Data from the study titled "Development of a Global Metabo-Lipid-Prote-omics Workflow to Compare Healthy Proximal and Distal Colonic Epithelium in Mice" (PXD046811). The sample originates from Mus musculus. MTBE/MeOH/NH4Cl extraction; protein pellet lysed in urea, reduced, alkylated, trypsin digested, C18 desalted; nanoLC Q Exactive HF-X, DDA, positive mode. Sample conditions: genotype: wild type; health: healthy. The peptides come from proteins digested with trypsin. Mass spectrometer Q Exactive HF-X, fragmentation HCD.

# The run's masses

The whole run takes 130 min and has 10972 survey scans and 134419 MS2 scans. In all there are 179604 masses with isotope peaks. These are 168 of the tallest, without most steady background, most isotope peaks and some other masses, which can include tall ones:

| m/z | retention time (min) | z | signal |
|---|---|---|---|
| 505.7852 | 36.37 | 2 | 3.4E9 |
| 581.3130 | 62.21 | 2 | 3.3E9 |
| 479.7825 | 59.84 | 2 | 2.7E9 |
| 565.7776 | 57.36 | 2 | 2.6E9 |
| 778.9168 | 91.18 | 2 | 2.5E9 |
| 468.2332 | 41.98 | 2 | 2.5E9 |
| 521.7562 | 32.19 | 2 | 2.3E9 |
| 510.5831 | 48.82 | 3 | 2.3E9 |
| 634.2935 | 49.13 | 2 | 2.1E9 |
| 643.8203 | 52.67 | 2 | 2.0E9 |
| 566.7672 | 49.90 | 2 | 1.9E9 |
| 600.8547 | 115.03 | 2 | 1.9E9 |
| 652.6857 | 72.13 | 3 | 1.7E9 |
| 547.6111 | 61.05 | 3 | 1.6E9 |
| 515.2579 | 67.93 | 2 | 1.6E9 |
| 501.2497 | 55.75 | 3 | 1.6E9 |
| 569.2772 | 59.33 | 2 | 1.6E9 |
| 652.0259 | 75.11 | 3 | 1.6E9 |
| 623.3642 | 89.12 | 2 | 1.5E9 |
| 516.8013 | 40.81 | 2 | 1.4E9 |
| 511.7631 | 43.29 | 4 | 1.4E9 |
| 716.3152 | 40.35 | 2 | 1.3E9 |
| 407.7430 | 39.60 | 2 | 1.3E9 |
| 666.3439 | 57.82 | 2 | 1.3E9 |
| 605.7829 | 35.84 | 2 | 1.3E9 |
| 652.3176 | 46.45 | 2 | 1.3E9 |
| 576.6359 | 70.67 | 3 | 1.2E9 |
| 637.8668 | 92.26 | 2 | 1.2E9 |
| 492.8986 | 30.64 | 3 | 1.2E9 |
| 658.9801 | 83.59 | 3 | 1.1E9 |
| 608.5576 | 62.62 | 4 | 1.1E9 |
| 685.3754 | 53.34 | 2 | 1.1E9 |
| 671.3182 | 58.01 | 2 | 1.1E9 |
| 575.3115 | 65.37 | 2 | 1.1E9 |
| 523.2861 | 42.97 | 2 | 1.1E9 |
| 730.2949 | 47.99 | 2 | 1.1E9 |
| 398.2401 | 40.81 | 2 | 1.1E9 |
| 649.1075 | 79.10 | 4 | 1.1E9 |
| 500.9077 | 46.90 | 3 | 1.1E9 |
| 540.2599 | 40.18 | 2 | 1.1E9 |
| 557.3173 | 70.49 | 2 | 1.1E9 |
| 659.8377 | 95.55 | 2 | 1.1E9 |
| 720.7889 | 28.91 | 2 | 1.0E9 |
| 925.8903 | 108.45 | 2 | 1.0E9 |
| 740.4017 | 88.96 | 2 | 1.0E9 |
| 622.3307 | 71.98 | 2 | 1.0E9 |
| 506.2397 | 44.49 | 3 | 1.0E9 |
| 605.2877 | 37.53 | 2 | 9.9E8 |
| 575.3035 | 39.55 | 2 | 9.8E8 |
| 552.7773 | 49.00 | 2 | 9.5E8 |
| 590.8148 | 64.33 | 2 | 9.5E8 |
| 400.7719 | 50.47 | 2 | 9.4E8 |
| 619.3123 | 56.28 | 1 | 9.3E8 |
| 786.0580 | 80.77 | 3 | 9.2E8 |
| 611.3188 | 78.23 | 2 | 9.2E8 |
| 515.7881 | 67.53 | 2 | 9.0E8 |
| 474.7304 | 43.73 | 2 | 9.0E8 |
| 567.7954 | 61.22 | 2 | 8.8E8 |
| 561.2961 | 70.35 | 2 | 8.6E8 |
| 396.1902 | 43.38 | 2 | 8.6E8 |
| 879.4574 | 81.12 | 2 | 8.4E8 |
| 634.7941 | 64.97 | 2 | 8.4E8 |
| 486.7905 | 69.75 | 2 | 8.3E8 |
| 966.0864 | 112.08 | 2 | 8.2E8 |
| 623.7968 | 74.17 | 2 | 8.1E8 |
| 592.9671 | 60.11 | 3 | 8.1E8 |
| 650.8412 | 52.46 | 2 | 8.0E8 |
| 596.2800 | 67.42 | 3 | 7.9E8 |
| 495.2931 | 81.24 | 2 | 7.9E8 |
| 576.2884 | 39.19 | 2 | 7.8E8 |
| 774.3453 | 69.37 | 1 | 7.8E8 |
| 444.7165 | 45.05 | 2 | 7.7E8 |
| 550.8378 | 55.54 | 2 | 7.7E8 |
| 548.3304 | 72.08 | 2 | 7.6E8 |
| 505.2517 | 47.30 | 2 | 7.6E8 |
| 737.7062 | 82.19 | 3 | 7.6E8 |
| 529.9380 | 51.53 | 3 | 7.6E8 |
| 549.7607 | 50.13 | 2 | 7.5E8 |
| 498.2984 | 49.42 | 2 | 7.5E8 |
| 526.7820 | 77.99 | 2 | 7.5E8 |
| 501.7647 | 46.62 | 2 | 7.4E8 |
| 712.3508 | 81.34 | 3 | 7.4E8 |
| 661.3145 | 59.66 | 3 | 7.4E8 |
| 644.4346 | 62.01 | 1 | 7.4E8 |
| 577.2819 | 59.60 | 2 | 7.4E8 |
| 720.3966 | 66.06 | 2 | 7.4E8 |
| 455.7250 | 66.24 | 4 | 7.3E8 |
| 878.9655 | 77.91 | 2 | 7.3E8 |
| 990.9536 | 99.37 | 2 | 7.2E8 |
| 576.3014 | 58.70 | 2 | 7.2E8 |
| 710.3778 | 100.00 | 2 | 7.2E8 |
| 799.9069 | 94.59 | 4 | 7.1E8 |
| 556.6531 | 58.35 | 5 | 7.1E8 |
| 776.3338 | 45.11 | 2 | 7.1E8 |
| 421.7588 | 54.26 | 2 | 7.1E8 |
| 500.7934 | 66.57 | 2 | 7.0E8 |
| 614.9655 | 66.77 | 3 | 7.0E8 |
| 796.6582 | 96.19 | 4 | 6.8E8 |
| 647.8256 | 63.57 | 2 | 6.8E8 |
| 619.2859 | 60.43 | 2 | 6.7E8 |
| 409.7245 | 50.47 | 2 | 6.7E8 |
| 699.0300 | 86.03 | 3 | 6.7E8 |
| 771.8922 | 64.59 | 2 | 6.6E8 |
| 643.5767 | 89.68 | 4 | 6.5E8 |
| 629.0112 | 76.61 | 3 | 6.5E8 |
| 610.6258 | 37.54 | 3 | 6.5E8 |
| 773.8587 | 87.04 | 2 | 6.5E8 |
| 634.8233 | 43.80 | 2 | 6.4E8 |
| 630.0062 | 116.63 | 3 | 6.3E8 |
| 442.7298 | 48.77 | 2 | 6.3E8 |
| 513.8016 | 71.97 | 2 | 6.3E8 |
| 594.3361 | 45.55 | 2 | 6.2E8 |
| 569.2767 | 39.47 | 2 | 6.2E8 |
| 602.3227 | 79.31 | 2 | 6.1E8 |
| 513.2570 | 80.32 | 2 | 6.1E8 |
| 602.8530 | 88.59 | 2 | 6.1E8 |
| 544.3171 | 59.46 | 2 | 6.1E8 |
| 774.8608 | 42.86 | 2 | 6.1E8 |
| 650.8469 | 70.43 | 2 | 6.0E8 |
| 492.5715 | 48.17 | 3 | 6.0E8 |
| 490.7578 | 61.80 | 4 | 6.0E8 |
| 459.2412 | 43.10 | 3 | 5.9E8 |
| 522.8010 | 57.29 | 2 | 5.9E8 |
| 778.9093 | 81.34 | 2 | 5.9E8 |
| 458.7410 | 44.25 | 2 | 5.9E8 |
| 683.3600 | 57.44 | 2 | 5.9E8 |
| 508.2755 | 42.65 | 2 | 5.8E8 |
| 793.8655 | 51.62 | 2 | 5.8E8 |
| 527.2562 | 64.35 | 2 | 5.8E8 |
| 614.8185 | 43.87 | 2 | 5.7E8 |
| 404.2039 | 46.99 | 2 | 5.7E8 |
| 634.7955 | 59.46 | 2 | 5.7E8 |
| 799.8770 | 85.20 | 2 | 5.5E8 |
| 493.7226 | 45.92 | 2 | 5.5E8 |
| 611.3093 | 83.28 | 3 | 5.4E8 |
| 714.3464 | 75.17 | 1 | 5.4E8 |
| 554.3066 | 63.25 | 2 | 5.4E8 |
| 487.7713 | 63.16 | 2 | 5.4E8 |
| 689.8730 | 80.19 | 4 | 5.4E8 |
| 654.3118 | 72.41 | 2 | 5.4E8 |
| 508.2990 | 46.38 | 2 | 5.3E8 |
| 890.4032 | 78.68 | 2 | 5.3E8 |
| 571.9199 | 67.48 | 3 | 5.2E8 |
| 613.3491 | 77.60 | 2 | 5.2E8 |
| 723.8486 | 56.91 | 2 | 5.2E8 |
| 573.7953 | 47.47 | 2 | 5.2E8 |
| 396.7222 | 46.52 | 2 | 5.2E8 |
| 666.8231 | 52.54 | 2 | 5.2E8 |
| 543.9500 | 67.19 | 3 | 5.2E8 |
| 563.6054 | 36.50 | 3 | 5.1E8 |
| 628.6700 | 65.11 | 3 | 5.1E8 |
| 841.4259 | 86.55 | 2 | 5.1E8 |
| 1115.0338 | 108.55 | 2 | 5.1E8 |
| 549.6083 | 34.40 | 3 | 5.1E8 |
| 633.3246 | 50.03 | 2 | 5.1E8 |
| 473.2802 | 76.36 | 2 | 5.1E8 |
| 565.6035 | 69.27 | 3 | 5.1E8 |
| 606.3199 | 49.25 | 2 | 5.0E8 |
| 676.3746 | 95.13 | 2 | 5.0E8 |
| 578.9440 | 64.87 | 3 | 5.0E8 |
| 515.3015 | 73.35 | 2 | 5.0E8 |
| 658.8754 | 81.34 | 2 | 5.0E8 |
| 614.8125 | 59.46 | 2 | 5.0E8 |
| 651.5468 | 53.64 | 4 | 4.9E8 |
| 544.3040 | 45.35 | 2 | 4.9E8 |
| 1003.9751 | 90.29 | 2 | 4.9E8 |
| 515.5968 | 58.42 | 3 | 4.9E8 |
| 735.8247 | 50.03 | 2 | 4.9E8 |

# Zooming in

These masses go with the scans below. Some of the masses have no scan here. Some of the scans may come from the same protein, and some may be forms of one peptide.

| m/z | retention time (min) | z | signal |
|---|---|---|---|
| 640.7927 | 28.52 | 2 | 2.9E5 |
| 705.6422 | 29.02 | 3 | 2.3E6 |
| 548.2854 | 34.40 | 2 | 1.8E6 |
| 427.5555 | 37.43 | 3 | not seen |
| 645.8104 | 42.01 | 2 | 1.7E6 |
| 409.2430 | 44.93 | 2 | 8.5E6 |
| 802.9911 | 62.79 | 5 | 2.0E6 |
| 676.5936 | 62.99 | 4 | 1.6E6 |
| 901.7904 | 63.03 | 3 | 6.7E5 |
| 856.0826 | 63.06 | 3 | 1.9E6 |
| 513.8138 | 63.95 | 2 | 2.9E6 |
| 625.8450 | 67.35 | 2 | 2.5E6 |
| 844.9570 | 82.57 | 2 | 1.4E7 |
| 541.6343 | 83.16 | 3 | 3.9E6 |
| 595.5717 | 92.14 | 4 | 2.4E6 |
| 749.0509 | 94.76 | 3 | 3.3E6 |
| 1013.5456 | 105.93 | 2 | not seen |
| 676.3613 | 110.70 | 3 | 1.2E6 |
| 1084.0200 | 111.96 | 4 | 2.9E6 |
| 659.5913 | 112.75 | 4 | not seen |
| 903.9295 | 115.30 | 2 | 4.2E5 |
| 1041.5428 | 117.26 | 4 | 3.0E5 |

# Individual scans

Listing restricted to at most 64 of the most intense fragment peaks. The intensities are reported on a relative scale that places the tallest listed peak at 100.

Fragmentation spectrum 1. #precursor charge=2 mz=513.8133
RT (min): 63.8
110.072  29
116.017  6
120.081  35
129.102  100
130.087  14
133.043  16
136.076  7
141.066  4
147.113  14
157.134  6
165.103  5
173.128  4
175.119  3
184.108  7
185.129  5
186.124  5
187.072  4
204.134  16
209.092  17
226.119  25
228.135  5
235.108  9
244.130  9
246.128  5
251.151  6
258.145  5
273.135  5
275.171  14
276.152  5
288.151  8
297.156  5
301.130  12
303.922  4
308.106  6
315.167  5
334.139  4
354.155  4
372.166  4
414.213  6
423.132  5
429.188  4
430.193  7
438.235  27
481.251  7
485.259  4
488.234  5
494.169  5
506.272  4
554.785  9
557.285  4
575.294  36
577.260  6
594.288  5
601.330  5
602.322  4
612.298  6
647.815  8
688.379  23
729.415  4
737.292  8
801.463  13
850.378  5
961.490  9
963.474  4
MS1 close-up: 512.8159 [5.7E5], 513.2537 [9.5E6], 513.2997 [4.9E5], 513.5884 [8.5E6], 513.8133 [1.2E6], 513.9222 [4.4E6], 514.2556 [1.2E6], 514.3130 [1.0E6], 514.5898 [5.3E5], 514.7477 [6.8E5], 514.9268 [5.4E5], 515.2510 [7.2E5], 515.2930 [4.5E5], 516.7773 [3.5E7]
Best candidate: LAIKLPDEK
Posterior probability: 0.90
Could also be: none found
Source protein: ATP-dependent 6-phosphofructokinase, platelet type (Pfkp, Q9WUA3)
Assigned peaks: 129.10 -> y1-18 | 130.09 -> y1-17 | 147.11 -> y1 | 157.13 -> a2 | 185.13 -> b2 | 258.15 -> y2-18 | 276.15 -> y2 | 488.23 -> y4 | 729.42 -> y6
Probable second peptide in the scan: DKADFC[Carbamidomethyl]IIHYAGK (3+, m/z 513.25): 204.13 -> y2 | 244.13 -> b2 | 275.17 -> y3 | 315.17 -> b3 | 430.19 -> b4 | 438.24 -> y4 | 575.29 -> y5 | 577.26 -> b5 | 688.38 -> y6 | 737.29 -> b6 | 801.46 -> y7 | 850.38 -> b7 | 961.49 -> y8

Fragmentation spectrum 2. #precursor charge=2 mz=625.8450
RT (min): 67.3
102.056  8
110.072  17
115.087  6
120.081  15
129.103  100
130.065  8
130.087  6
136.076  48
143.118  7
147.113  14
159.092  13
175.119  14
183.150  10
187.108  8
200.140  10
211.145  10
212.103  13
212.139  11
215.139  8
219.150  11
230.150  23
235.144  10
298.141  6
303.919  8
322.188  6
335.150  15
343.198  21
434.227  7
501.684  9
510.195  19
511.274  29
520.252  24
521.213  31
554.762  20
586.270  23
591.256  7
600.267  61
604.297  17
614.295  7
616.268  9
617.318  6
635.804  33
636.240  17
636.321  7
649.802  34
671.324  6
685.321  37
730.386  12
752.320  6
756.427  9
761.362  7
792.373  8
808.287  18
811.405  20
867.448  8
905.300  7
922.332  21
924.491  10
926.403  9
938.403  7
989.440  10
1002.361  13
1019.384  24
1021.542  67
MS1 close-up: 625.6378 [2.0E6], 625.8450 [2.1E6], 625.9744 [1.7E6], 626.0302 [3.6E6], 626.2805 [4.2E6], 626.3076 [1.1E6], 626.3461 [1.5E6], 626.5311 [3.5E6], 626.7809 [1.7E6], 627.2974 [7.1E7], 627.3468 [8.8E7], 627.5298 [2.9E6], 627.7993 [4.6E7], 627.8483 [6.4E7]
Best candidate: TKPLMAEFSVK
Posterior probability: 0.90
Could also be: none found
Source protein: Inter-alpha-trypsin inhibitor heavy chain H5 (Itih5, Q8BJD1)
Assigned peaks: 102.06 -> imm E | 120.08 -> imm F | 129.10 -> y1-18 | 130.09 -> y1-17 | 147.11 -> y1 | 212.14 -> b2-18 | 230.15 -> b2 | 511.27 -> y9^2 | 811.41 -> y7 | 924.49 -> y8 | 1021.54 -> y9
Probable second peptide in the scan: ERFPSLHGDC[Carbamidomethyl]VALPNGDDGEC[Carbamidomethyl]R (4+, m/z 626.03): 175.12 -> y1 | 335.15 -> y2 | 521.21 -> y4 | 636.24 -> y5 | 730.39 -> b6 | 808.29 -> y7 | 867.45 -> b7 | 922.33 -> y8 | 1019.38 -> y9

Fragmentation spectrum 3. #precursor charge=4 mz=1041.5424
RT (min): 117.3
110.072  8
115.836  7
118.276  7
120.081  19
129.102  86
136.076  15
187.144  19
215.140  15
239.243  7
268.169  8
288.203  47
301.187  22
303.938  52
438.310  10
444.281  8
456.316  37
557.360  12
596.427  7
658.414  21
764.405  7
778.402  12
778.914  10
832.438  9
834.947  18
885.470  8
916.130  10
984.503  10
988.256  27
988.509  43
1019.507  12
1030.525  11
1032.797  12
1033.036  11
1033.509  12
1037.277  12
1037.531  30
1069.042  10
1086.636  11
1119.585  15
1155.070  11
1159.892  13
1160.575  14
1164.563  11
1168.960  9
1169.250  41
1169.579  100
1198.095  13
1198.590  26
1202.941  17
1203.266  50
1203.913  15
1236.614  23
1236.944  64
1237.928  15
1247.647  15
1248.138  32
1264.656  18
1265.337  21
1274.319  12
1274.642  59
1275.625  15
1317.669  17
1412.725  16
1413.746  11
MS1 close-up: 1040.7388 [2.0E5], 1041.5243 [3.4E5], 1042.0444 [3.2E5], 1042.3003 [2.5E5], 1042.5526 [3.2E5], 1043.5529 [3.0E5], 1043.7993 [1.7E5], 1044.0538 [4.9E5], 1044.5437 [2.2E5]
Best candidate: TLKLTTPTYGDLNHLVSATMSGVTTC[Carbamidomethyl]LRFPGQLN[Deamidated]ADLR
Posterior probability: 0.65
Could also be: TLKLTTPTYGDLNHLVSATMSGVTTC[Carbamidomethyl]LRFPGQ[Deamidated]LNADLR [0.15]; TLKLTTPTYGDLNHLVSATMSGVTTC[Carbamidomethyl]LRFPGQLNADLR isolated at M+1 [0.05]; other [0.15]
Source protein: Tubulin beta-5 chain (Tubb5, P99024) (or a close relative)
Assigned peaks for the leading candidate: 110.07 -> imm H | 120.08 -> imm F | 136.08 -> imm Y | 187.14 -> a2 | 215.14 -> b2 | 288.20 -> y2 | 438.31 -> b4-18 | 444.28 -> internal KLTT | 456.32 -> b4 | 557.36 -> b5 | 658.41 -> b6 | 778.40 -> b14^2 | 834.95 -> b15^2 | 984.50 -> y9 | 1037.28 -> prec-17^4 | 1037.53 -> prec-17^4 isotope | 1069.04 -> y19^2 | 1155.07 -> y21^2 | 1169.25 -> y32^3 | 1169.58 -> y32^3 isotope | 1198.59 -> y22^2 | 1202.94 -> y33^3 | 1203.27 -> y33^3 isotope | 1236.61 -> y34^3 | 1236.94 -> y34^3 isotope | 1248.14 -> y23^2 | 1274.32 -> y35^3

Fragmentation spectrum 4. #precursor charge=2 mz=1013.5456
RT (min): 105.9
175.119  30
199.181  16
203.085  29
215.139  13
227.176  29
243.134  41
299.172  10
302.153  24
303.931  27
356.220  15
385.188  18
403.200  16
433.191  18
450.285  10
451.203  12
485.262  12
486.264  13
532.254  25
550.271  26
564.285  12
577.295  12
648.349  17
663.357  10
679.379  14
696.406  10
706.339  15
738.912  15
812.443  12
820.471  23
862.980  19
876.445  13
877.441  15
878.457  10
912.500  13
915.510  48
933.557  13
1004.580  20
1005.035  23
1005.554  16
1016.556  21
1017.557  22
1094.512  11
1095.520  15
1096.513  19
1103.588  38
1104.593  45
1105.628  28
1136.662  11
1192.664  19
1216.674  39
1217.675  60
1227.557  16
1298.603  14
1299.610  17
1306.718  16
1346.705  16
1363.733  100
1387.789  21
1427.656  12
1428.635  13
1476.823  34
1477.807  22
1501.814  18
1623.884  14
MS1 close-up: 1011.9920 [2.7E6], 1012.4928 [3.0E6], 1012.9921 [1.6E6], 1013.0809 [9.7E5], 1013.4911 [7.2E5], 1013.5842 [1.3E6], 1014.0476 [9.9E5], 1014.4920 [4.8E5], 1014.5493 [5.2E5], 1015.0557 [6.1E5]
Best candidate: MAVTFIGNSTAIQELFKR
Posterior probability: 0.99
Could also be: none found
Source protein: Tubulin beta-5 chain (Tubb5, P99024)
Assigned peaks: 175.12 -> y1 | 203.09 -> b2 | 302.15 -> b3 | 385.19 -> b4-18 | 403.20 -> b4 | 450.29 -> y3 | 532.25 -> b5-18 | 550.27 -> b5 | 663.36 -> b6 | 738.91 -> y13^2 | 812.44 -> y14^2 | 820.47 -> y6 | 862.98 -> y15^2 | 912.50 -> y16^2 | 933.56 -> y7 | 1004.58 -> y8 | 1005.04 -> prec-17^2 | 1105.63 -> y9 | 1192.66 -> y10 | 1306.72 -> y11 | 1346.71 -> y12-17 | 1363.73 -> y12 | 1476.82 -> y13 | 1623.88 -> y14
Probable second peptide in the scan: ELLELEAMSMAVESTGNAK (2+, m/z 1011.99): 243.13 -> b2 | 356.22 -> b3 | 485.26 -> b4 | 577.30 -> y6 | 706.34 -> y7 | 876.45 -> y9 | 1094.51 -> y11

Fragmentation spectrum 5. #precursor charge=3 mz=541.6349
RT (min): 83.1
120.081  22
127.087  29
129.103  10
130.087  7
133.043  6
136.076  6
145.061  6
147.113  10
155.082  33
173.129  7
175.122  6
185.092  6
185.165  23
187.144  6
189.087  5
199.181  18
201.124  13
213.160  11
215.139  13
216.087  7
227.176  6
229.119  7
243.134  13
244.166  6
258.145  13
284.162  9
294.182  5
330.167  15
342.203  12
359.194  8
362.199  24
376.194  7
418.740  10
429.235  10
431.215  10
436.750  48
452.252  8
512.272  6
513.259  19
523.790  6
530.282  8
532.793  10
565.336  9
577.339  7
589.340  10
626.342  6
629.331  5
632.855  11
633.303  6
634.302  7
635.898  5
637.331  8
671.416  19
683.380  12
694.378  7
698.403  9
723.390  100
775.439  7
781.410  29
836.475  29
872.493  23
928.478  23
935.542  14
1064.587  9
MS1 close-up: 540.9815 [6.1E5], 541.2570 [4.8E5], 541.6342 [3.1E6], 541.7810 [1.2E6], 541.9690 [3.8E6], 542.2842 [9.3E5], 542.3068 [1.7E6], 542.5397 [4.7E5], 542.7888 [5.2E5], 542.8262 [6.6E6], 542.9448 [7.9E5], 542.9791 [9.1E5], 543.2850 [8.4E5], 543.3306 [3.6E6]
Best candidate: SGITSLEVLPLHNSR
Posterior probability: 0.99
Could also be: none found
Source protein: Inter-alpha-trypsin inhibitor heavy chain H5 (Itih5, Q8BJD1)
Assigned peaks: 145.06 -> b2 | 175.12 -> y1 | 258.15 -> b3 | 330.17 -> internal SLE | 342.20 -> internal LEV | 359.19 -> b4 | 362.20 -> y6^2 | 376.19 -> y3 | 418.74 -> y7^2 | 429.24 -> internal SLEV | 431.22 -> internal TSLE | 513.26 -> y4 | 523.79 -> y9-18^2 | 532.79 -> y9^2 | 589.34 -> y10^2 | 626.34 -> y5 | 632.86 -> y11^2 | 683.38 -> y12^2 | 723.39 -> y6 | 836.48 -> y7 | 935.54 -> y8 | 1064.59 -> y9
Probable second peptide in the scan: GPFSEISAFK (2+, m/z 541.78): 147.11 -> y1 | 155.08 -> b2 | 294.18 -> y2 | 452.25 -> y4 | 565.34 -> y5 | 694.38 -> y6 | 781.41 -> y7 | 928.48 -> y8

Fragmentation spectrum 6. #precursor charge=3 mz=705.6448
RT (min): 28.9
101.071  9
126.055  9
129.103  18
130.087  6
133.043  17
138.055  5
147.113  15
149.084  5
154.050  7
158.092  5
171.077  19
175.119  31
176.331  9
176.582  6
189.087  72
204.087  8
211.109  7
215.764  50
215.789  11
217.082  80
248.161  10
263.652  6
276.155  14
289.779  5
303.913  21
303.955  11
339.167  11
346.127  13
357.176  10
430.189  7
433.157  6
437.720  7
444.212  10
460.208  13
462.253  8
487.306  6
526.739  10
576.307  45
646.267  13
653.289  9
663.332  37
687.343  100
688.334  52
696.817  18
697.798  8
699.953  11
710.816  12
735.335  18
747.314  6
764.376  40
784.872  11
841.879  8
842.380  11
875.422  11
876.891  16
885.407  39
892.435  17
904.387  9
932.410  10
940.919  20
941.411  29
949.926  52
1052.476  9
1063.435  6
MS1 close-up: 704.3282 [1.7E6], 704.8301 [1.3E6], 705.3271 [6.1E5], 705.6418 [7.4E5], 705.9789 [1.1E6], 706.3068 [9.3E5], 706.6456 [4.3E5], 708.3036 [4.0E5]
Best candidate: SEESNVKDSSC[Carbamidomethyl]QTSNSVEK
Posterior probability: 0.99
Could also be: none found
Source protein: Breast carcinoma-amplified sequence 1 homolog (Bcas1, Q80YN3)
Assigned peaks: 101.07 -> imm Q | 129.10 -> y1-18 | 130.09 -> y1-17 | 133.04 -> imm C(cam) | 147.11 -> y1 | 189.09 -> a2 | 217.08 -> b2 | 276.16 -> y2 | 346.13 -> b3 | 433.16 -> b4 | 437.72 -> y8-18^2 | 462.25 -> y4 | 526.74 -> y9^2 | 576.31 -> y5 | 646.27 -> b6 | 663.33 -> y6 | 699.95 -> prec-17^3 | 735.34 -> y13^2 | 764.38 -> y7 | 784.87 -> y14^2 | 841.88 -> y15^2 | 842.38 -> y15^2 isotope | 875.42 -> y8-17 | 876.89 -> y16-17^2 | 885.41 -> y16^2 | 892.44 -> y8 | 940.92 -> y17-18^2 | 941.41 -> y17-17^2 | 949.93 -> y17^2 | 1052.48 -> y9 | 1063.44 -> b10

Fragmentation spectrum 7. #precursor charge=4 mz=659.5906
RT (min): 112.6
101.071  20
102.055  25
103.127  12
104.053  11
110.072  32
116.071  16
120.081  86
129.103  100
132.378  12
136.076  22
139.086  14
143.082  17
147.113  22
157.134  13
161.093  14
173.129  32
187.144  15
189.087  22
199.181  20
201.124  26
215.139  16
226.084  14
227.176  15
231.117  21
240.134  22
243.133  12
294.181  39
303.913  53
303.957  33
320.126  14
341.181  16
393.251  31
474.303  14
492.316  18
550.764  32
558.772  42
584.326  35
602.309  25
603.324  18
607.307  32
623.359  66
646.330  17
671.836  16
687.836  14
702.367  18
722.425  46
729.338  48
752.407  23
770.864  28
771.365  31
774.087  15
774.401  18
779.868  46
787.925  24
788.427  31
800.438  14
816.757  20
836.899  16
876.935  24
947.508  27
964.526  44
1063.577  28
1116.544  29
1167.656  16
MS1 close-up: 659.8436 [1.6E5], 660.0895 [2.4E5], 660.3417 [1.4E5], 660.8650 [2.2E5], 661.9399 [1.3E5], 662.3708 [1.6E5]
Best candidate: KSSKNPEEAELEDTLNQVMVVFK
Posterior probability: 0.99
Could also be: none found
Source protein: Cullin-1 (Cul1, Q9WTX6)
Assigned peaks: 101.07 -> imm Q | 102.06 -> imm E | 104.05 -> imm M | 120.08 -> imm F | 129.10 -> y1-18 | 143.08 -> b3-18^2 | 147.11 -> y1 | 294.18 -> y2 | 393.25 -> y3 | 492.32 -> y4 | 550.76 -> b10^2 | 607.31 -> b11^2 | 623.36 -> y5 | 671.84 -> b12^2 | 722.43 -> y6 | 729.34 -> b13^2 | 770.86 -> b14-18^2 | 771.37 -> b14-17^2 | 779.87 -> b14^2 | 947.51 -> y8-17 | 964.53 -> y8

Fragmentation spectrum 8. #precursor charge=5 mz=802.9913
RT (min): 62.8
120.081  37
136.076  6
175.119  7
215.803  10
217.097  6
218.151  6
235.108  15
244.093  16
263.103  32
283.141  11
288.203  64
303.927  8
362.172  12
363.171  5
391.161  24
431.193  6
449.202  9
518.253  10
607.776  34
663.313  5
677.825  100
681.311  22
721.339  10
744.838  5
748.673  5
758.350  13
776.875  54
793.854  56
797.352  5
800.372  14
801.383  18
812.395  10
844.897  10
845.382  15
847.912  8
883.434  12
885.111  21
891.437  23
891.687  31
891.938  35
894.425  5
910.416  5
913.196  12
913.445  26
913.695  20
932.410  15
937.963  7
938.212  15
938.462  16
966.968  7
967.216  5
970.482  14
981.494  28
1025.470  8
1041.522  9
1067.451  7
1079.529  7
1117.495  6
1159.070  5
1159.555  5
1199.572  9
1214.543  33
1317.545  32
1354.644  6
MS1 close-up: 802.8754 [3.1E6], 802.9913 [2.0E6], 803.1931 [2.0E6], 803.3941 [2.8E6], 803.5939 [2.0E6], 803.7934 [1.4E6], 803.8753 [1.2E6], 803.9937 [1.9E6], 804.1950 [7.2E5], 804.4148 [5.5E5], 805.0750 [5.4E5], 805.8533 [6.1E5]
Best candidate: FDVSPSAAPENKDPSEHGALPVAAAPGQAPDKTPGC[Carbamidomethyl]PEAK
Posterior probability: 0.90
Could also be: none found
Source protein: Breast carcinoma-amplified sequence 1 homolog (Bcas1, Q80YN3)
Assigned peaks: 120.08 -> imm F | 218.15 -> y2 | 235.11 -> a2 | 263.10 -> b2 | 283.14 -> internal PGQ | 362.17 -> b3 | 431.19 -> b4-18 | 449.20 -> b4 | 518.25 -> y15^3 | 758.35 -> y7 | 776.88 -> y15^2 | 812.40 -> y16^2 | 847.91 -> y17^2 | 883.43 -> y18^2 | 885.11 -> y27^3 | 970.48 -> b30^3 | 981.49 -> y20^2 | 1025.47 -> b20^2 | 1079.53 -> y32^3 | 1159.07 -> b23^2 | 1199.57 -> y11
Probable second peptide in the scan: QDFPGQSSGFEYSR (2+, m/z 802.85): 175.12 -> y1 | 244.09 -> b2 | 391.16 -> b3 | 845.38 -> y7 | 932.41 -> y8 | 1117.50 -> y10 | 1214.54 -> y11

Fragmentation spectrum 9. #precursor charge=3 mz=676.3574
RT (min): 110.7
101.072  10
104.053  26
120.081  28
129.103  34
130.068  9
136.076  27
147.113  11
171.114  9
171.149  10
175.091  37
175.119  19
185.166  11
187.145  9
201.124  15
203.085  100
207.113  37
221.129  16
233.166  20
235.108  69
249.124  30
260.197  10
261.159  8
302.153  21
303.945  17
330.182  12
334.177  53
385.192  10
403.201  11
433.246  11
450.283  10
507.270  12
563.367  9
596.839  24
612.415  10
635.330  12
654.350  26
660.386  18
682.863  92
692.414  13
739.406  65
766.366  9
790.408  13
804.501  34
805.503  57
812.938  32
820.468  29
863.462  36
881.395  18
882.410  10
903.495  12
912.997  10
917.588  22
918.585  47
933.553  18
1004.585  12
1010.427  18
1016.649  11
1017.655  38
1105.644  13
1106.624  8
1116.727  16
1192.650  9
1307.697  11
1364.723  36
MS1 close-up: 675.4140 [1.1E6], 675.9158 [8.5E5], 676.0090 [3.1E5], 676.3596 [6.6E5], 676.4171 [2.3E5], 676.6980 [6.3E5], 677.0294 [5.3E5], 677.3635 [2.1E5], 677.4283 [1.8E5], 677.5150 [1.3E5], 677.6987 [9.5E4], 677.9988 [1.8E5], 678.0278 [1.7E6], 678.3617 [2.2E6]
Relative to scan 4, this peptide measures about 0.97 Da heavier. The peaks in common include scan 4's b3, b4, y1, y3, y6, y7, y8 and y9. Moved by the same mass, divided by the ion's charge: scan 4's y11 to 1307.70, y12 to 1364.72, y13^2 to 739.41, y14^2 to 812.94, y15^2 to 863.46.
Best candidate: MAVTFIGN[Deamidated]STAIQELFKR
Posterior probability: 0.99
Could also be: none found
Source protein: Tubulin beta-5 chain (Tubb5, P99024)
Assigned peaks: 101.07 -> imm Q | 104.05 -> imm M | 120.08 -> imm F | 171.11 -> internal AV | 175.09 -> a2 | 175.12 -> y1 | 201.12 -> internal VT | 203.09 -> b2 | 221.13 -> internal TF-28 | 233.17 -> internal FI-28 | 249.12 -> internal TF | 261.16 -> internal FI | 302.15 -> b3 | 385.19 -> b4-18 | 403.20 -> b4 | 450.28 -> y3 | 563.37 -> y4 | 596.84 -> y10^2 | 654.35 -> y11^2 | 682.86 -> y12^2 | 692.41 -> y5 | 739.41 -> y13^2 | 812.94 -> y14^2 | 820.47 -> y6 | 863.46 -> y15^2 | 913.00 -> y16^2 | 933.55 -> y7 | 1004.59 -> y8 | 1105.64 -> y9 | 1307.70 -> y11 | 1364.72 -> y12

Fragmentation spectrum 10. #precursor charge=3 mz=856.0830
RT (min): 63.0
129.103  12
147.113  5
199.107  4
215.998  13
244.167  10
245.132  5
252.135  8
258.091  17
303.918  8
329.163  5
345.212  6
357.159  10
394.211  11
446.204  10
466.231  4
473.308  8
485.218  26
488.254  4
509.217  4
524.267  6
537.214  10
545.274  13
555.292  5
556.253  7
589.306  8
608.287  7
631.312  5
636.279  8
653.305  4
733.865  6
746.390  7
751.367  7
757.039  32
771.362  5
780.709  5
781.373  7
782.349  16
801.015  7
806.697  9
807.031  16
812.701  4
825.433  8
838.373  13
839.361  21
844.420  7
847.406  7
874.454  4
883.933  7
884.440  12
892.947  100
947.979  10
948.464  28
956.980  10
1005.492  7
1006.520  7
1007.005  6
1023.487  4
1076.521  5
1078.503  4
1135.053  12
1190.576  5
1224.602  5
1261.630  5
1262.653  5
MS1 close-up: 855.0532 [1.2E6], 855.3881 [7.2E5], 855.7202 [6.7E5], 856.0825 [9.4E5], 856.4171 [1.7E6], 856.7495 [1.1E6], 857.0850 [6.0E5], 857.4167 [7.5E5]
Best candidate: EPAPC[Carbamidomethyl]VQPPTVEANAMQTGDKTPK
Posterior probability: 0.99
Could also be: none found
Source protein: Breast carcinoma-amplified sequence 1 homolog (Bcas1, Q80YN3)
Assigned peaks: 129.10 -> y1-18 | 147.11 -> y1 | 199.11 -> a2 | 244.17 -> y2 | 258.09 -> internal PC[Carbamidomethyl] | 345.21 -> y3 | 357.16 -> internal PC[Carbamidomethyl]V | 473.31 -> y4 | 485.22 -> internal PC[Carbamidomethyl]VQ | 537.21 -> b5-18 | 631.31 -> y12^2 | 636.28 -> b6-18 | 653.31 -> internal PAPC[Carbamidomethyl]VQ | 746.39 -> y7 | 757.04 -> y21^3 | 780.71 -> y22^3 | 782.35 -> b7 | 844.42 -> y16^2 | 874.45 -> y8 | 883.93 -> y17-18^2 | 884.44 -> y17-17^2 | 892.95 -> y17^2 | 947.98 -> y18-18^2 | 948.46 -> y18-17^2 | 956.98 -> y18^2 | 1005.49 -> y9 | 1006.52 -> y19^2 | 1076.52 -> y10 | 1135.05 -> y21^2 | 1190.58 -> y11 | 1261.63 -> y12

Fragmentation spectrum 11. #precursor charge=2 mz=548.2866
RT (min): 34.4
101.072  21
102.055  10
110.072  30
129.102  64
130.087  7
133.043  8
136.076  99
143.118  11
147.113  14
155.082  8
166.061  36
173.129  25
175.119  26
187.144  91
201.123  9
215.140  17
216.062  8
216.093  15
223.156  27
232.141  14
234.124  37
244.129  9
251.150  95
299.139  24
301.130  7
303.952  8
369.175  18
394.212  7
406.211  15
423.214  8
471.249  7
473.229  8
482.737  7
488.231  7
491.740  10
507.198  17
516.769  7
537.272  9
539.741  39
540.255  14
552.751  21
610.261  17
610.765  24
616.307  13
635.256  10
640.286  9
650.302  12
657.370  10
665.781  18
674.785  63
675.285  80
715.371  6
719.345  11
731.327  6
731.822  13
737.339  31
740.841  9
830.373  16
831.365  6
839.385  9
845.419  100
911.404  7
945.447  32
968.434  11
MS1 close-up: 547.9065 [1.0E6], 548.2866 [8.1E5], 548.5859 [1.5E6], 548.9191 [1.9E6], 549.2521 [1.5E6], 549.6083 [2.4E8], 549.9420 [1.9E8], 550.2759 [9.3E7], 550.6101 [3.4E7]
Best candidate: LHPNEVC[Carbamidomethyl]VK
Posterior probability: 0.99
Could also be: none found
Source protein: Kallikrein 1-related peptidase b22 (Klk1b22, P15948)
Assigned peaks: 102.06 -> imm E | 110.07 -> imm H | 129.10 -> y1-18 | 130.09 -> y1-17 | 133.04 -> imm C(cam) | 147.11 -> y1 | 223.16 -> a2 | 251.15 -> b2 | 406.21 -> y3 | 423.21 -> y7^2 | 482.74 -> y8-18^2 | 491.74 -> y8^2 | 616.31 -> y5-18 | 845.42 -> y7

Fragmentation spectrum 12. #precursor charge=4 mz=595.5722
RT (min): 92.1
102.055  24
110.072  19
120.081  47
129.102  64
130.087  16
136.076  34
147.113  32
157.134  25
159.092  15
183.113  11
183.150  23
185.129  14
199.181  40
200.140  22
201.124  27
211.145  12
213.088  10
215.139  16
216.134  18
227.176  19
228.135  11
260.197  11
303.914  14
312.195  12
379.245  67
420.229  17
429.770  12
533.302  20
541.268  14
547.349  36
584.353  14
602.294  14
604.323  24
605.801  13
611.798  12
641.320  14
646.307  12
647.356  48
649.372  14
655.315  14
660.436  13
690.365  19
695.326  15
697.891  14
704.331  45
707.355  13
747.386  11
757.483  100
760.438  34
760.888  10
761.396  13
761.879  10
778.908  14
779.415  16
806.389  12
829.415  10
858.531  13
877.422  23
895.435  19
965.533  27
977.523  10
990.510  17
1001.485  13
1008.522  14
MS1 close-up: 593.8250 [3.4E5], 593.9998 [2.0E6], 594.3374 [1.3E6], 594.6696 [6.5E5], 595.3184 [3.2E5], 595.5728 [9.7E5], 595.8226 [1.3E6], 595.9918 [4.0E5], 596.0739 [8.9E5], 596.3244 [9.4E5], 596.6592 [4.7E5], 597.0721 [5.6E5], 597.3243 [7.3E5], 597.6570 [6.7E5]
Best candidate: SKEAWDAGKFASEITPITISVK isolated at M+1
Posterior probability: 0.90
Could also be: none found
Source protein: Acetyl-CoA acetyltransferase, mitochondrial (Acat1, Q8QZT1)
Assigned peaks: 102.06 -> imm E | 120.08 -> imm F | 129.10 -> y1-18 | 130.09 -> y1-17 | 147.11 -> y1 | 159.09 -> imm W | 215.14 -> y4-17^2 | 216.13 -> b2 | 312.20 -> internal ITP | 379.25 -> y7^2 | 429.77 -> y8^2 | 541.27 -> b15^3 | 547.35 -> y5 | 602.29 -> b5 | 660.44 -> y6 | 695.33 -> b13-18^2 | 704.33 -> b13^2 | 757.48 -> y7 | 858.53 -> y8

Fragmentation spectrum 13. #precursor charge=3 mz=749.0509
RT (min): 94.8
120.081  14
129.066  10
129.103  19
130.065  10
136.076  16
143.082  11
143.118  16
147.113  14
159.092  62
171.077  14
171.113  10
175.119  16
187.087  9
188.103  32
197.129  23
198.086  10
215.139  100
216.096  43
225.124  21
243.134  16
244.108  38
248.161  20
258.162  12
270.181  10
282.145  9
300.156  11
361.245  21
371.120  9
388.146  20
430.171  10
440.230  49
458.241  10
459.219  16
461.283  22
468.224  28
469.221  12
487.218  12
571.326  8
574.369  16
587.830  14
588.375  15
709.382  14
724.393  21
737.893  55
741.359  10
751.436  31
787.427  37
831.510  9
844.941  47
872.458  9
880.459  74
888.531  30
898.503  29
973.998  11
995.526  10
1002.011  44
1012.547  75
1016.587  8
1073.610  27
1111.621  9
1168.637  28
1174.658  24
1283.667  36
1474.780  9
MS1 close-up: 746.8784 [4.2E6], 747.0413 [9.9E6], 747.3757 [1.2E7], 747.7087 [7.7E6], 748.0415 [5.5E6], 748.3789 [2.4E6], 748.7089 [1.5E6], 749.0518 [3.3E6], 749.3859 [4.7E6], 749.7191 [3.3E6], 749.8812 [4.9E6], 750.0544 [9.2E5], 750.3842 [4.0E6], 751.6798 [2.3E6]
Best candidate: EIGWADVGGWTGQGGSILGTKR
Posterior probability: 0.99
Could also be: none found
Source protein: ATP-dependent 6-phosphofructokinase, platelet type (Pfkp, Q9WUA3)
Assigned peaks: 143.12 -> internal IG-28 | 159.09 -> imm W | 171.11 -> internal IG | 175.12 -> y1 | 215.14 -> a2 | 225.12 -> b2-18 | 243.13 -> b2 | 244.11 -> internal GW | 282.15 -> b3-18 | 300.16 -> b3 | 430.17 -> internal GWAD | 461.28 -> y4 | 468.22 -> b4-18 | 574.37 -> y5 | 587.83 -> y12^2 | 709.38 -> y14^2 | 737.89 -> y15^2 | 787.43 -> y16^2 | 831.51 -> y8 | 844.94 -> y17^2 | 880.46 -> y18^2 | 888.53 -> y9 | 1002.01 -> y20^2 | 1016.59 -> y10 | 1073.61 -> y11 | 1174.66 -> y12 | 1474.78 -> y15
Probable second peptide in the scan: NTDGVNFYNILTK (2+, m/z 749.88): 147.11 -> y1 | 248.16 -> y2 | 361.25 -> y3 | 388.15 -> b4 | 487.22 -> b5 | 588.38 -> y5 | 751.44 -> y6 | 898.50 -> y7 | 1012.55 -> y8 | 1111.62 -> y9 | 1168.64 -> y10 | 1283.67 -> y11

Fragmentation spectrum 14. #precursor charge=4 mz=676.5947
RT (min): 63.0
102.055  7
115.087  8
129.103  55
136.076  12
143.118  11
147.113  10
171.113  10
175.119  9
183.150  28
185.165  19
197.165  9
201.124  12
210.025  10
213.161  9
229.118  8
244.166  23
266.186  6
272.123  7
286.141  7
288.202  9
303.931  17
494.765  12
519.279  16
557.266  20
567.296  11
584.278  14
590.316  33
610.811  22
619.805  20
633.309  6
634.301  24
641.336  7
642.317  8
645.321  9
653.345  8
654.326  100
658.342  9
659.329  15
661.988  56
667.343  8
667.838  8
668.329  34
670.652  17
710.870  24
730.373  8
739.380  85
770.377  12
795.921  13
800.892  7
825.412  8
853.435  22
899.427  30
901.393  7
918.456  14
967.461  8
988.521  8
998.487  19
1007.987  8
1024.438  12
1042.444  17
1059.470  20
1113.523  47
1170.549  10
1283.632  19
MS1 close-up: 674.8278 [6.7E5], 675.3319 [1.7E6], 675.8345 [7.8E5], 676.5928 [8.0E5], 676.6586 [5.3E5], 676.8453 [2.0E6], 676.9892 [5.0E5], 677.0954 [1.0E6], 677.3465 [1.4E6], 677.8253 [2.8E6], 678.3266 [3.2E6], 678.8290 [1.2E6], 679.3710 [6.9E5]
Best candidate: VIQHYEEVDLGISSSKDNVATSSPK
Posterior probability: 0.99
Could also be: none found
Source protein: Breast carcinoma-amplified sequence 1 homolog (Bcas1, Q80YN3)
Assigned peaks: 102.06 -> imm E | 129.10 -> y1-18 | 136.08 -> imm Y | 143.12 -> internal LG-28 | 147.11 -> y1 | 171.11 -> internal LG | 185.17 -> a2 | 201.12 -> internal IS | 213.16 -> b2 | 229.12 -> internal EV | 244.17 -> y2 | 272.12 -> internal SSP | 286.14 -> internal DLG | 519.28 -> y5 | 557.27 -> b9^2 | 567.30 -> y11^2 | 590.32 -> y6 | 610.81 -> y12^2 | 633.31 -> b11-18^2 | 641.34 -> b5 | 642.32 -> b11^2 | 654.33 -> y13^2 | 710.87 -> y14^2 | 730.37 -> y15-18^2 | 739.38 -> y15^2 | 770.38 -> b6 | 795.92 -> y16^2 | 853.44 -> y17^2 | 899.43 -> b7 | 918.46 -> y9 | 998.49 -> b8 | 1007.99 -> b18^2 | 1113.52 -> b9 | 1283.63 -> b11

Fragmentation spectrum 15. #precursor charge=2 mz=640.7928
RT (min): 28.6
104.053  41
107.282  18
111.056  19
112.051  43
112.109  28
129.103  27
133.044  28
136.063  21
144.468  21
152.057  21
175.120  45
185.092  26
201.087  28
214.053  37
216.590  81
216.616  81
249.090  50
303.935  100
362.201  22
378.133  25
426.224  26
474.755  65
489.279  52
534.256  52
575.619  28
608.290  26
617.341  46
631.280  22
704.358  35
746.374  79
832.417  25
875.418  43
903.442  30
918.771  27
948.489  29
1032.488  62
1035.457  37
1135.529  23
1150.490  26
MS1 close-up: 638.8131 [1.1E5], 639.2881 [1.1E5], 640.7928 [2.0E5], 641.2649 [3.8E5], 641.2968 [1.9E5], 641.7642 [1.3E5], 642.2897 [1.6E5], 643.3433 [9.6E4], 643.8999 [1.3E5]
Best candidate: TM[Oxidation]EAQAVGDASGK
Posterior probability: 0.99
Could also be: none found
Source protein: Breast carcinoma-amplified sequence 1 homolog (Bcas1, Q80YN3)
Assigned peaks: 104.05 -> imm M | 129.10 -> y1-18 | 185.09 -> b2-64 | 249.09 -> b2 | 362.20 -> y4 | 378.13 -> b3 | 534.26 -> y6 | 704.36 -> y8 | 832.42 -> y9 | 903.44 -> y10 | 1032.49 -> y11

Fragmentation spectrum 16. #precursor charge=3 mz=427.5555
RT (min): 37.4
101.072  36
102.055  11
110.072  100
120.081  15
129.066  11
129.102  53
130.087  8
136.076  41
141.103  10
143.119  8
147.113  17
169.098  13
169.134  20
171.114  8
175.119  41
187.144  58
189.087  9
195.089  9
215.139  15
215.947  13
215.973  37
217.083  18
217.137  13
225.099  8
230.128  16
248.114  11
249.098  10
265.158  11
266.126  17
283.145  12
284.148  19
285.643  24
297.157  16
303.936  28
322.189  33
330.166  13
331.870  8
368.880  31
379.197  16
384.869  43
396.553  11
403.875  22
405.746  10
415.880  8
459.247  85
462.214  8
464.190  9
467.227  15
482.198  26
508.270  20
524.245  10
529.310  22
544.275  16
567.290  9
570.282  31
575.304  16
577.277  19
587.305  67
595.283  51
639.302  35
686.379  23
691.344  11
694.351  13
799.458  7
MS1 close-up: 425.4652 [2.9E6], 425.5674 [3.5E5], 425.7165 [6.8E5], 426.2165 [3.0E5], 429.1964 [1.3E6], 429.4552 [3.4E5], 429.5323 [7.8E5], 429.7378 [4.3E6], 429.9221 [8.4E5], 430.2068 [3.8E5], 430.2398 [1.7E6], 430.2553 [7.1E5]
Best candidate: AGHSELVQHFR
Posterior probability: 0.99
Could also be: none found
Source protein: Ankyrin repeat domain-containing protein SOWAHC (Sowahc, Q8C0J6)
Assigned peaks: 101.07 -> a2 | 102.06 -> imm E | 110.07 -> imm H | 120.08 -> imm F | 129.07 -> b2 | 175.12 -> y1 | 189.09 -> internal SE-28 | 195.09 -> internal GH | 217.08 -> internal SE | 225.10 -> internal HS | 230.13 -> y3^2 | 248.11 -> b3-18 | 266.13 -> b3 | 285.64 -> y4-17^2 | 322.19 -> y2 | 330.17 -> internal SEL | 384.87 -> y9^3 | 403.88 -> y10^3 | 459.25 -> y3 | 464.19 -> b5-18 | 467.23 -> internal HSEL | 482.20 -> b5 | 508.27 -> y8^2 | 567.29 -> a6 | 570.28 -> y4-17 | 577.28 -> b6-18 | 587.31 -> y4 | 595.28 -> b6 | 686.38 -> y5 | 694.35 -> b7 | 799.46 -> y6

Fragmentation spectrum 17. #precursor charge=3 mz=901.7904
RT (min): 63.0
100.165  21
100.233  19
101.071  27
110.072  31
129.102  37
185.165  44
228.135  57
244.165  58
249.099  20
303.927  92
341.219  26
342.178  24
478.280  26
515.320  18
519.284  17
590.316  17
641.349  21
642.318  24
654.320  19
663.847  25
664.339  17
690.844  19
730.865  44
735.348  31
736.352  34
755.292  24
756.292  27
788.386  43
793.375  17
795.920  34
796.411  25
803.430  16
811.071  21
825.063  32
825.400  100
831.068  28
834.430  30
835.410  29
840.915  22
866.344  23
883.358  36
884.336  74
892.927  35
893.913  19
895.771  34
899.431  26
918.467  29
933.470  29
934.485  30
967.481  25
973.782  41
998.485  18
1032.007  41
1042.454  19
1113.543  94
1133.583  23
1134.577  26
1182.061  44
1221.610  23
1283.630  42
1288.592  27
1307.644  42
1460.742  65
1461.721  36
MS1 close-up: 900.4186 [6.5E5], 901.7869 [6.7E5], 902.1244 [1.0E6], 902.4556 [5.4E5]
Same neutral mass as scan 14, at another charge and at about the same time. Recurring here: scan 14's b11, b11^2, y2, y5, y6, y9, y13^2 and y16^2.
Best candidate: VIQHYEEVDLGISSSKDNVATSSPK
Posterior probability: 0.99
Could also be: none found
Source protein: Breast carcinoma-amplified sequence 1 homolog (Bcas1, Q80YN3)
Assigned peaks: 101.07 -> imm Q | 110.07 -> imm H | 129.10 -> y1-18 | 185.17 -> a2 | 244.17 -> y2 | 341.22 -> b3 | 478.28 -> b4 | 519.28 -> y5 | 590.32 -> y6 | 641.35 -> b5 | 642.32 -> b11^2 | 654.32 -> y13^2 | 730.87 -> y15-17^2 | 788.39 -> y22^3 | 795.92 -> y16^2 | 803.43 -> y8 | 831.07 -> y23^3 | 895.77 -> prec-18^3 | 899.43 -> b7 | 918.47 -> y9 | 967.48 -> y19^2 | 998.49 -> b8 | 1032.01 -> y20^2 | 1113.54 -> b9 | 1133.58 -> y11 | 1134.58 -> b21-18^2 | 1182.06 -> y22^2 | 1221.61 -> b23-18^2 | 1283.63 -> b11 | 1307.64 -> y13 | 1460.74 -> y15-17

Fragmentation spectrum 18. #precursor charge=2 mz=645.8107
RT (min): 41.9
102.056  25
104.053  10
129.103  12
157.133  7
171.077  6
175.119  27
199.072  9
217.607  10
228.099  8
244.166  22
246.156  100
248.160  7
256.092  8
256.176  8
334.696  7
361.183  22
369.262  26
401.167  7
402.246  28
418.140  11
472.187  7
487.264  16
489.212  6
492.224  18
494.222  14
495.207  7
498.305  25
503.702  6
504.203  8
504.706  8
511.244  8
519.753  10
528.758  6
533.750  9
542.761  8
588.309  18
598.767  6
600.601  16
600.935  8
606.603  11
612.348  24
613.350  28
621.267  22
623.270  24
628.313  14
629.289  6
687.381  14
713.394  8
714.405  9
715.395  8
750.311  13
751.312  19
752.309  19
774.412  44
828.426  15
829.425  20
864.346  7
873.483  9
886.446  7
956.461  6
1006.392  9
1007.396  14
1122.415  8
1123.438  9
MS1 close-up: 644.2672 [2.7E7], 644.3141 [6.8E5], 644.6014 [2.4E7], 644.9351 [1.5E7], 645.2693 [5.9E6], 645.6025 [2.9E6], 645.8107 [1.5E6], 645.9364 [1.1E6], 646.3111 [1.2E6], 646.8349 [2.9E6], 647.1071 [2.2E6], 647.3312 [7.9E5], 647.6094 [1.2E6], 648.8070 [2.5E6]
Best candidate: MGNDVSVTPGSAR
Posterior probability: 0.99
Could also be: none found
Source protein: Inter-alpha-trypsin inhibitor heavy chain H5 (Itih5, Q8BJD1)
Assigned peaks: 104.05 -> imm M | 175.12 -> y1 | 246.16 -> y2 | 418.14 -> b4 | 487.26 -> y5 | 588.31 -> y6 | 687.38 -> y7 | 774.41 -> y8 | 873.48 -> y9

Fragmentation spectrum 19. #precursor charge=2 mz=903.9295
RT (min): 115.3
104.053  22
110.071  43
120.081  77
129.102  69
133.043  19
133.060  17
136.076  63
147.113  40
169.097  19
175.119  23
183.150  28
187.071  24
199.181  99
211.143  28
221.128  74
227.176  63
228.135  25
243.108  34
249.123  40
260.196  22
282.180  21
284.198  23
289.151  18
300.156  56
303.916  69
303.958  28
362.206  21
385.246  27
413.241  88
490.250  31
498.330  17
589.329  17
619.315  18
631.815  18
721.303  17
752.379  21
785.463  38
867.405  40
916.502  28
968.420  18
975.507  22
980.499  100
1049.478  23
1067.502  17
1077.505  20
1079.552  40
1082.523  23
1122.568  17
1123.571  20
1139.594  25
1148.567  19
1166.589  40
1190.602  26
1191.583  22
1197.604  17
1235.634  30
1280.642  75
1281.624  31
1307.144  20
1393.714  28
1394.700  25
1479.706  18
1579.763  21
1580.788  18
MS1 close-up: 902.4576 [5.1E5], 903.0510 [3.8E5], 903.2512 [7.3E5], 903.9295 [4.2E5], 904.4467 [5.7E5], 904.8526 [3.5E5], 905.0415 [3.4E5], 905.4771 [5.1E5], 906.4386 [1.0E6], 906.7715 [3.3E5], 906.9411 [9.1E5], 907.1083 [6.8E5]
Best candidate: unidentified
Some peaks fit a peptide that may have been co-isolated: LLGEINSVIDYVDDIK (2+, m/z 903.48): 147.11 -> y1 | 227.18 -> b2 | 260.20 -> y2 | 284.20 -> b3 | 413.24 -> b4 | 490.25 -> y4 | 752.38 -> y6 | 867.41 -> y7 | 980.50 -> y8 | 1166.59 -> y10 | 1280.64 -> y11 | 1393.71 -> y12

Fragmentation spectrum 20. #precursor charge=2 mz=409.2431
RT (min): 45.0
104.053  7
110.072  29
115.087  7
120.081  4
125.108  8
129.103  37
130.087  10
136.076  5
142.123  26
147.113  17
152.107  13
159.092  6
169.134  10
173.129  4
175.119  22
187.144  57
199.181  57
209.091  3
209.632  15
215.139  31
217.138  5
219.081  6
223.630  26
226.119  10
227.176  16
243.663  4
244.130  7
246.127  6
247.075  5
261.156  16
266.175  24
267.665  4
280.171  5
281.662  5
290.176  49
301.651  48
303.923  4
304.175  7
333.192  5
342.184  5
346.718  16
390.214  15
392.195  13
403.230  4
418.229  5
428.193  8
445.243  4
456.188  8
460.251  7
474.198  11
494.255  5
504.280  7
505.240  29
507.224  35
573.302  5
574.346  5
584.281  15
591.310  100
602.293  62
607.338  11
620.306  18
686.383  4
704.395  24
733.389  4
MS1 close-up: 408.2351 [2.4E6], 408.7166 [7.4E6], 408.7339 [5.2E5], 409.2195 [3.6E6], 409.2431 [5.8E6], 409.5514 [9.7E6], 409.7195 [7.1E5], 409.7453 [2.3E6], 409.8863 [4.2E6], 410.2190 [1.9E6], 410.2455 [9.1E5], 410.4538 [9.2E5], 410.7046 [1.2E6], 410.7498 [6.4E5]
Best candidate: ILSTIDR
Posterior probability: 0.85
Could also be: other [0.15]
Source protein: 26S proteasome regulatory subunit 6B (Psmc4, P54775)
Assigned peaks: 175.12 -> y1 | 199.18 -> a2 | 227.18 -> b2 | 244.13 -> y4-17^2 | 403.23 -> y3 | 504.28 -> y4 | 573.30 -> y5-18 | 591.31 -> y5 | 686.38 -> y6-18 | 704.40 -> y6

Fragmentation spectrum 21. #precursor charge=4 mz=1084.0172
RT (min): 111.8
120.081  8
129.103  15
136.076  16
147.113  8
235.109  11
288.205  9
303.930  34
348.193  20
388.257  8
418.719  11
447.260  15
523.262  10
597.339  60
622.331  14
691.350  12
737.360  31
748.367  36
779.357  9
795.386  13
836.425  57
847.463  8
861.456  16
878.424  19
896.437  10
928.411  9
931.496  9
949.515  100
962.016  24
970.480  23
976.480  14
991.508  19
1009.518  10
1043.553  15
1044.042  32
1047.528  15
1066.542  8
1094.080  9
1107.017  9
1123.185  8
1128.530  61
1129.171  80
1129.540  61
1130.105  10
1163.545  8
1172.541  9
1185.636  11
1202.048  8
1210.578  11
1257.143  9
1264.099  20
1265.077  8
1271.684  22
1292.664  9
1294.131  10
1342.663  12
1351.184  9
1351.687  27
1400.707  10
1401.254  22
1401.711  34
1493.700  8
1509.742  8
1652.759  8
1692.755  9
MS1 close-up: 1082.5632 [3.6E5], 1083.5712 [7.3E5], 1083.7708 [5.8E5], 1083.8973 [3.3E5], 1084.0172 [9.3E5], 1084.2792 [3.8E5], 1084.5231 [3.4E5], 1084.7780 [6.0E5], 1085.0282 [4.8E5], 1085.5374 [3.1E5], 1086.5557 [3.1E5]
Best candidate: HSNALVDVLPPEADSSIMMLTSDQ[Deamidated]KPDVMYADIGGMDIQK
Posterior probability: 0.75
Could also be: HSNALVDVLPPEADSSIMMLTSDQKPDVMYADIGGMDIQK isolated at M+1 [0.05]; other [0.20]
Source protein: 26S proteasome regulatory subunit 6B (Psmc4, P54775), if the peptide is right
Assigned peaks for the leading candidate: 129.10 -> y1-18 | 136.08 -> imm Y | 147.11 -> y1 | 388.26 -> y3 | 418.72 -> b8^2 | 523.26 -> b5 | 622.33 -> b6 | 691.35 -> y6 | 737.36 -> b7 | 748.37 -> y7 | 836.43 -> b8 | 861.46 -> y8 | 931.50 -> b9-18 | 949.52 -> b9 | 976.48 -> y9 | 1047.53 -> y10 | 1107.02 -> y20^2 | 1163.55 -> y21^2 | 1210.58 -> y11 | 1652.76 -> y15 | 1692.76 -> y31^2

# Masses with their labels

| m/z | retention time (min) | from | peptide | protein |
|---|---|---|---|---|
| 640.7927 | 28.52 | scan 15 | TM[Oxidation]EAQAVGDASGK | Bcas1 |
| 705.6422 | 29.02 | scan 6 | SEESNVKDSSC[Carbamidomethyl]QTSNSVEK | Bcas1 |
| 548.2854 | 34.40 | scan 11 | LHPNEVC[Carbamidomethyl]VK | Klk1b22 |
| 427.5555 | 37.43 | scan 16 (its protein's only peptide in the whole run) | AGHSELVQHFR | Sowahc (rests on one peptide) |
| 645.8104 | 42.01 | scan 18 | MGNDVSVTPGSAR | Itih5 |
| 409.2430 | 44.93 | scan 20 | ILSTIDR | Psmc4 |
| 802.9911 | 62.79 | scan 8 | FDVSPSAAPENKDPSEHGALPVAAAPGQAPDKTPGC[Carbamidomethyl]PEAK | Bcas1 |
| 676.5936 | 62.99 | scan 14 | VIQHYEEVDLGISSSKDNVATSSPK | Bcas1 |
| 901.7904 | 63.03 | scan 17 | VIQHYEEVDLGISSSKDNVATSSPK | Bcas1 |
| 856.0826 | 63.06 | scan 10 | EPAPC[Carbamidomethyl]VQPPTVEANAMQTGDKTPK | Bcas1 |
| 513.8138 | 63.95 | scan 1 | LAIKLPDEK | Pfkp |
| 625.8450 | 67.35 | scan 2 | TKPLMAEFSVK | Itih5 |
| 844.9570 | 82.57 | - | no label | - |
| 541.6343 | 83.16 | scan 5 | SGITSLEVLPLHNSR | Itih5 |
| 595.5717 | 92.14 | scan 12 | SKEAWDAGKFASEITPITISVK isolated at M+1 | Acat1 |
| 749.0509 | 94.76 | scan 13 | EIGWADVGGWTGQGGSILGTKR | Pfkp |
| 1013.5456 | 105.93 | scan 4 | MAVTFIGNSTAIQELFKR | Tubb5 |
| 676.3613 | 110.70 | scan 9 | MAVTFIGN[Deamidated]STAIQELFKR | Tubb5 |
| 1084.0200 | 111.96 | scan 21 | HSNALVDVLPPEADSSIMMLTSDQ[Deamidated]KPDVMYADIGGMDIQK (uncertain) | Psmc4, if the peptide is right |
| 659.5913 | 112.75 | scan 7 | KSSKNPEEAELEDTLNQVMVVFK | Cul1 |
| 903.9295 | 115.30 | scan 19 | no label | - |
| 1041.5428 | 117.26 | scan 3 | TLKLTTPTYGDLNHLVSATMSGVTTC[Carbamidomethyl]LRFPGQLN[Deamidated]ADLR (modification uncertain) | Tubb5 (or a close relative) |

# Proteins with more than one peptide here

- Scans 1 and 13: 2 peptides of ATP-dependent 6-phosphofructokinase, platelet type (Pfkp, Q9WUA3). These scans cover residues 396-404 and 459-480 of its 784 residues.
- Scans 2, 5 and 18: 3 peptides of Inter-alpha-trypsin inhibitor heavy chain H5 (Itih5, Q8BJD1). These scans cover residues 47-57, 195-209 and 552-564 of its 952 residues.
- Scans 3, 4 and 9: 2 peptides of Tubulin beta-5 chain (Tubb5, P99024). These scans cover residues 214-251 and 363-380 of its 444 residues. 1 of the peptides could also come from a close relative.
- Scans 6, 8, 10, 14, 15 and 17: 5 peptides of Breast carcinoma-amplified sequence 1 homolog (Bcas1, Q80YN3). These scans cover residues 44-81, 124-163, 504-522 and 570-593 of its 633 residues.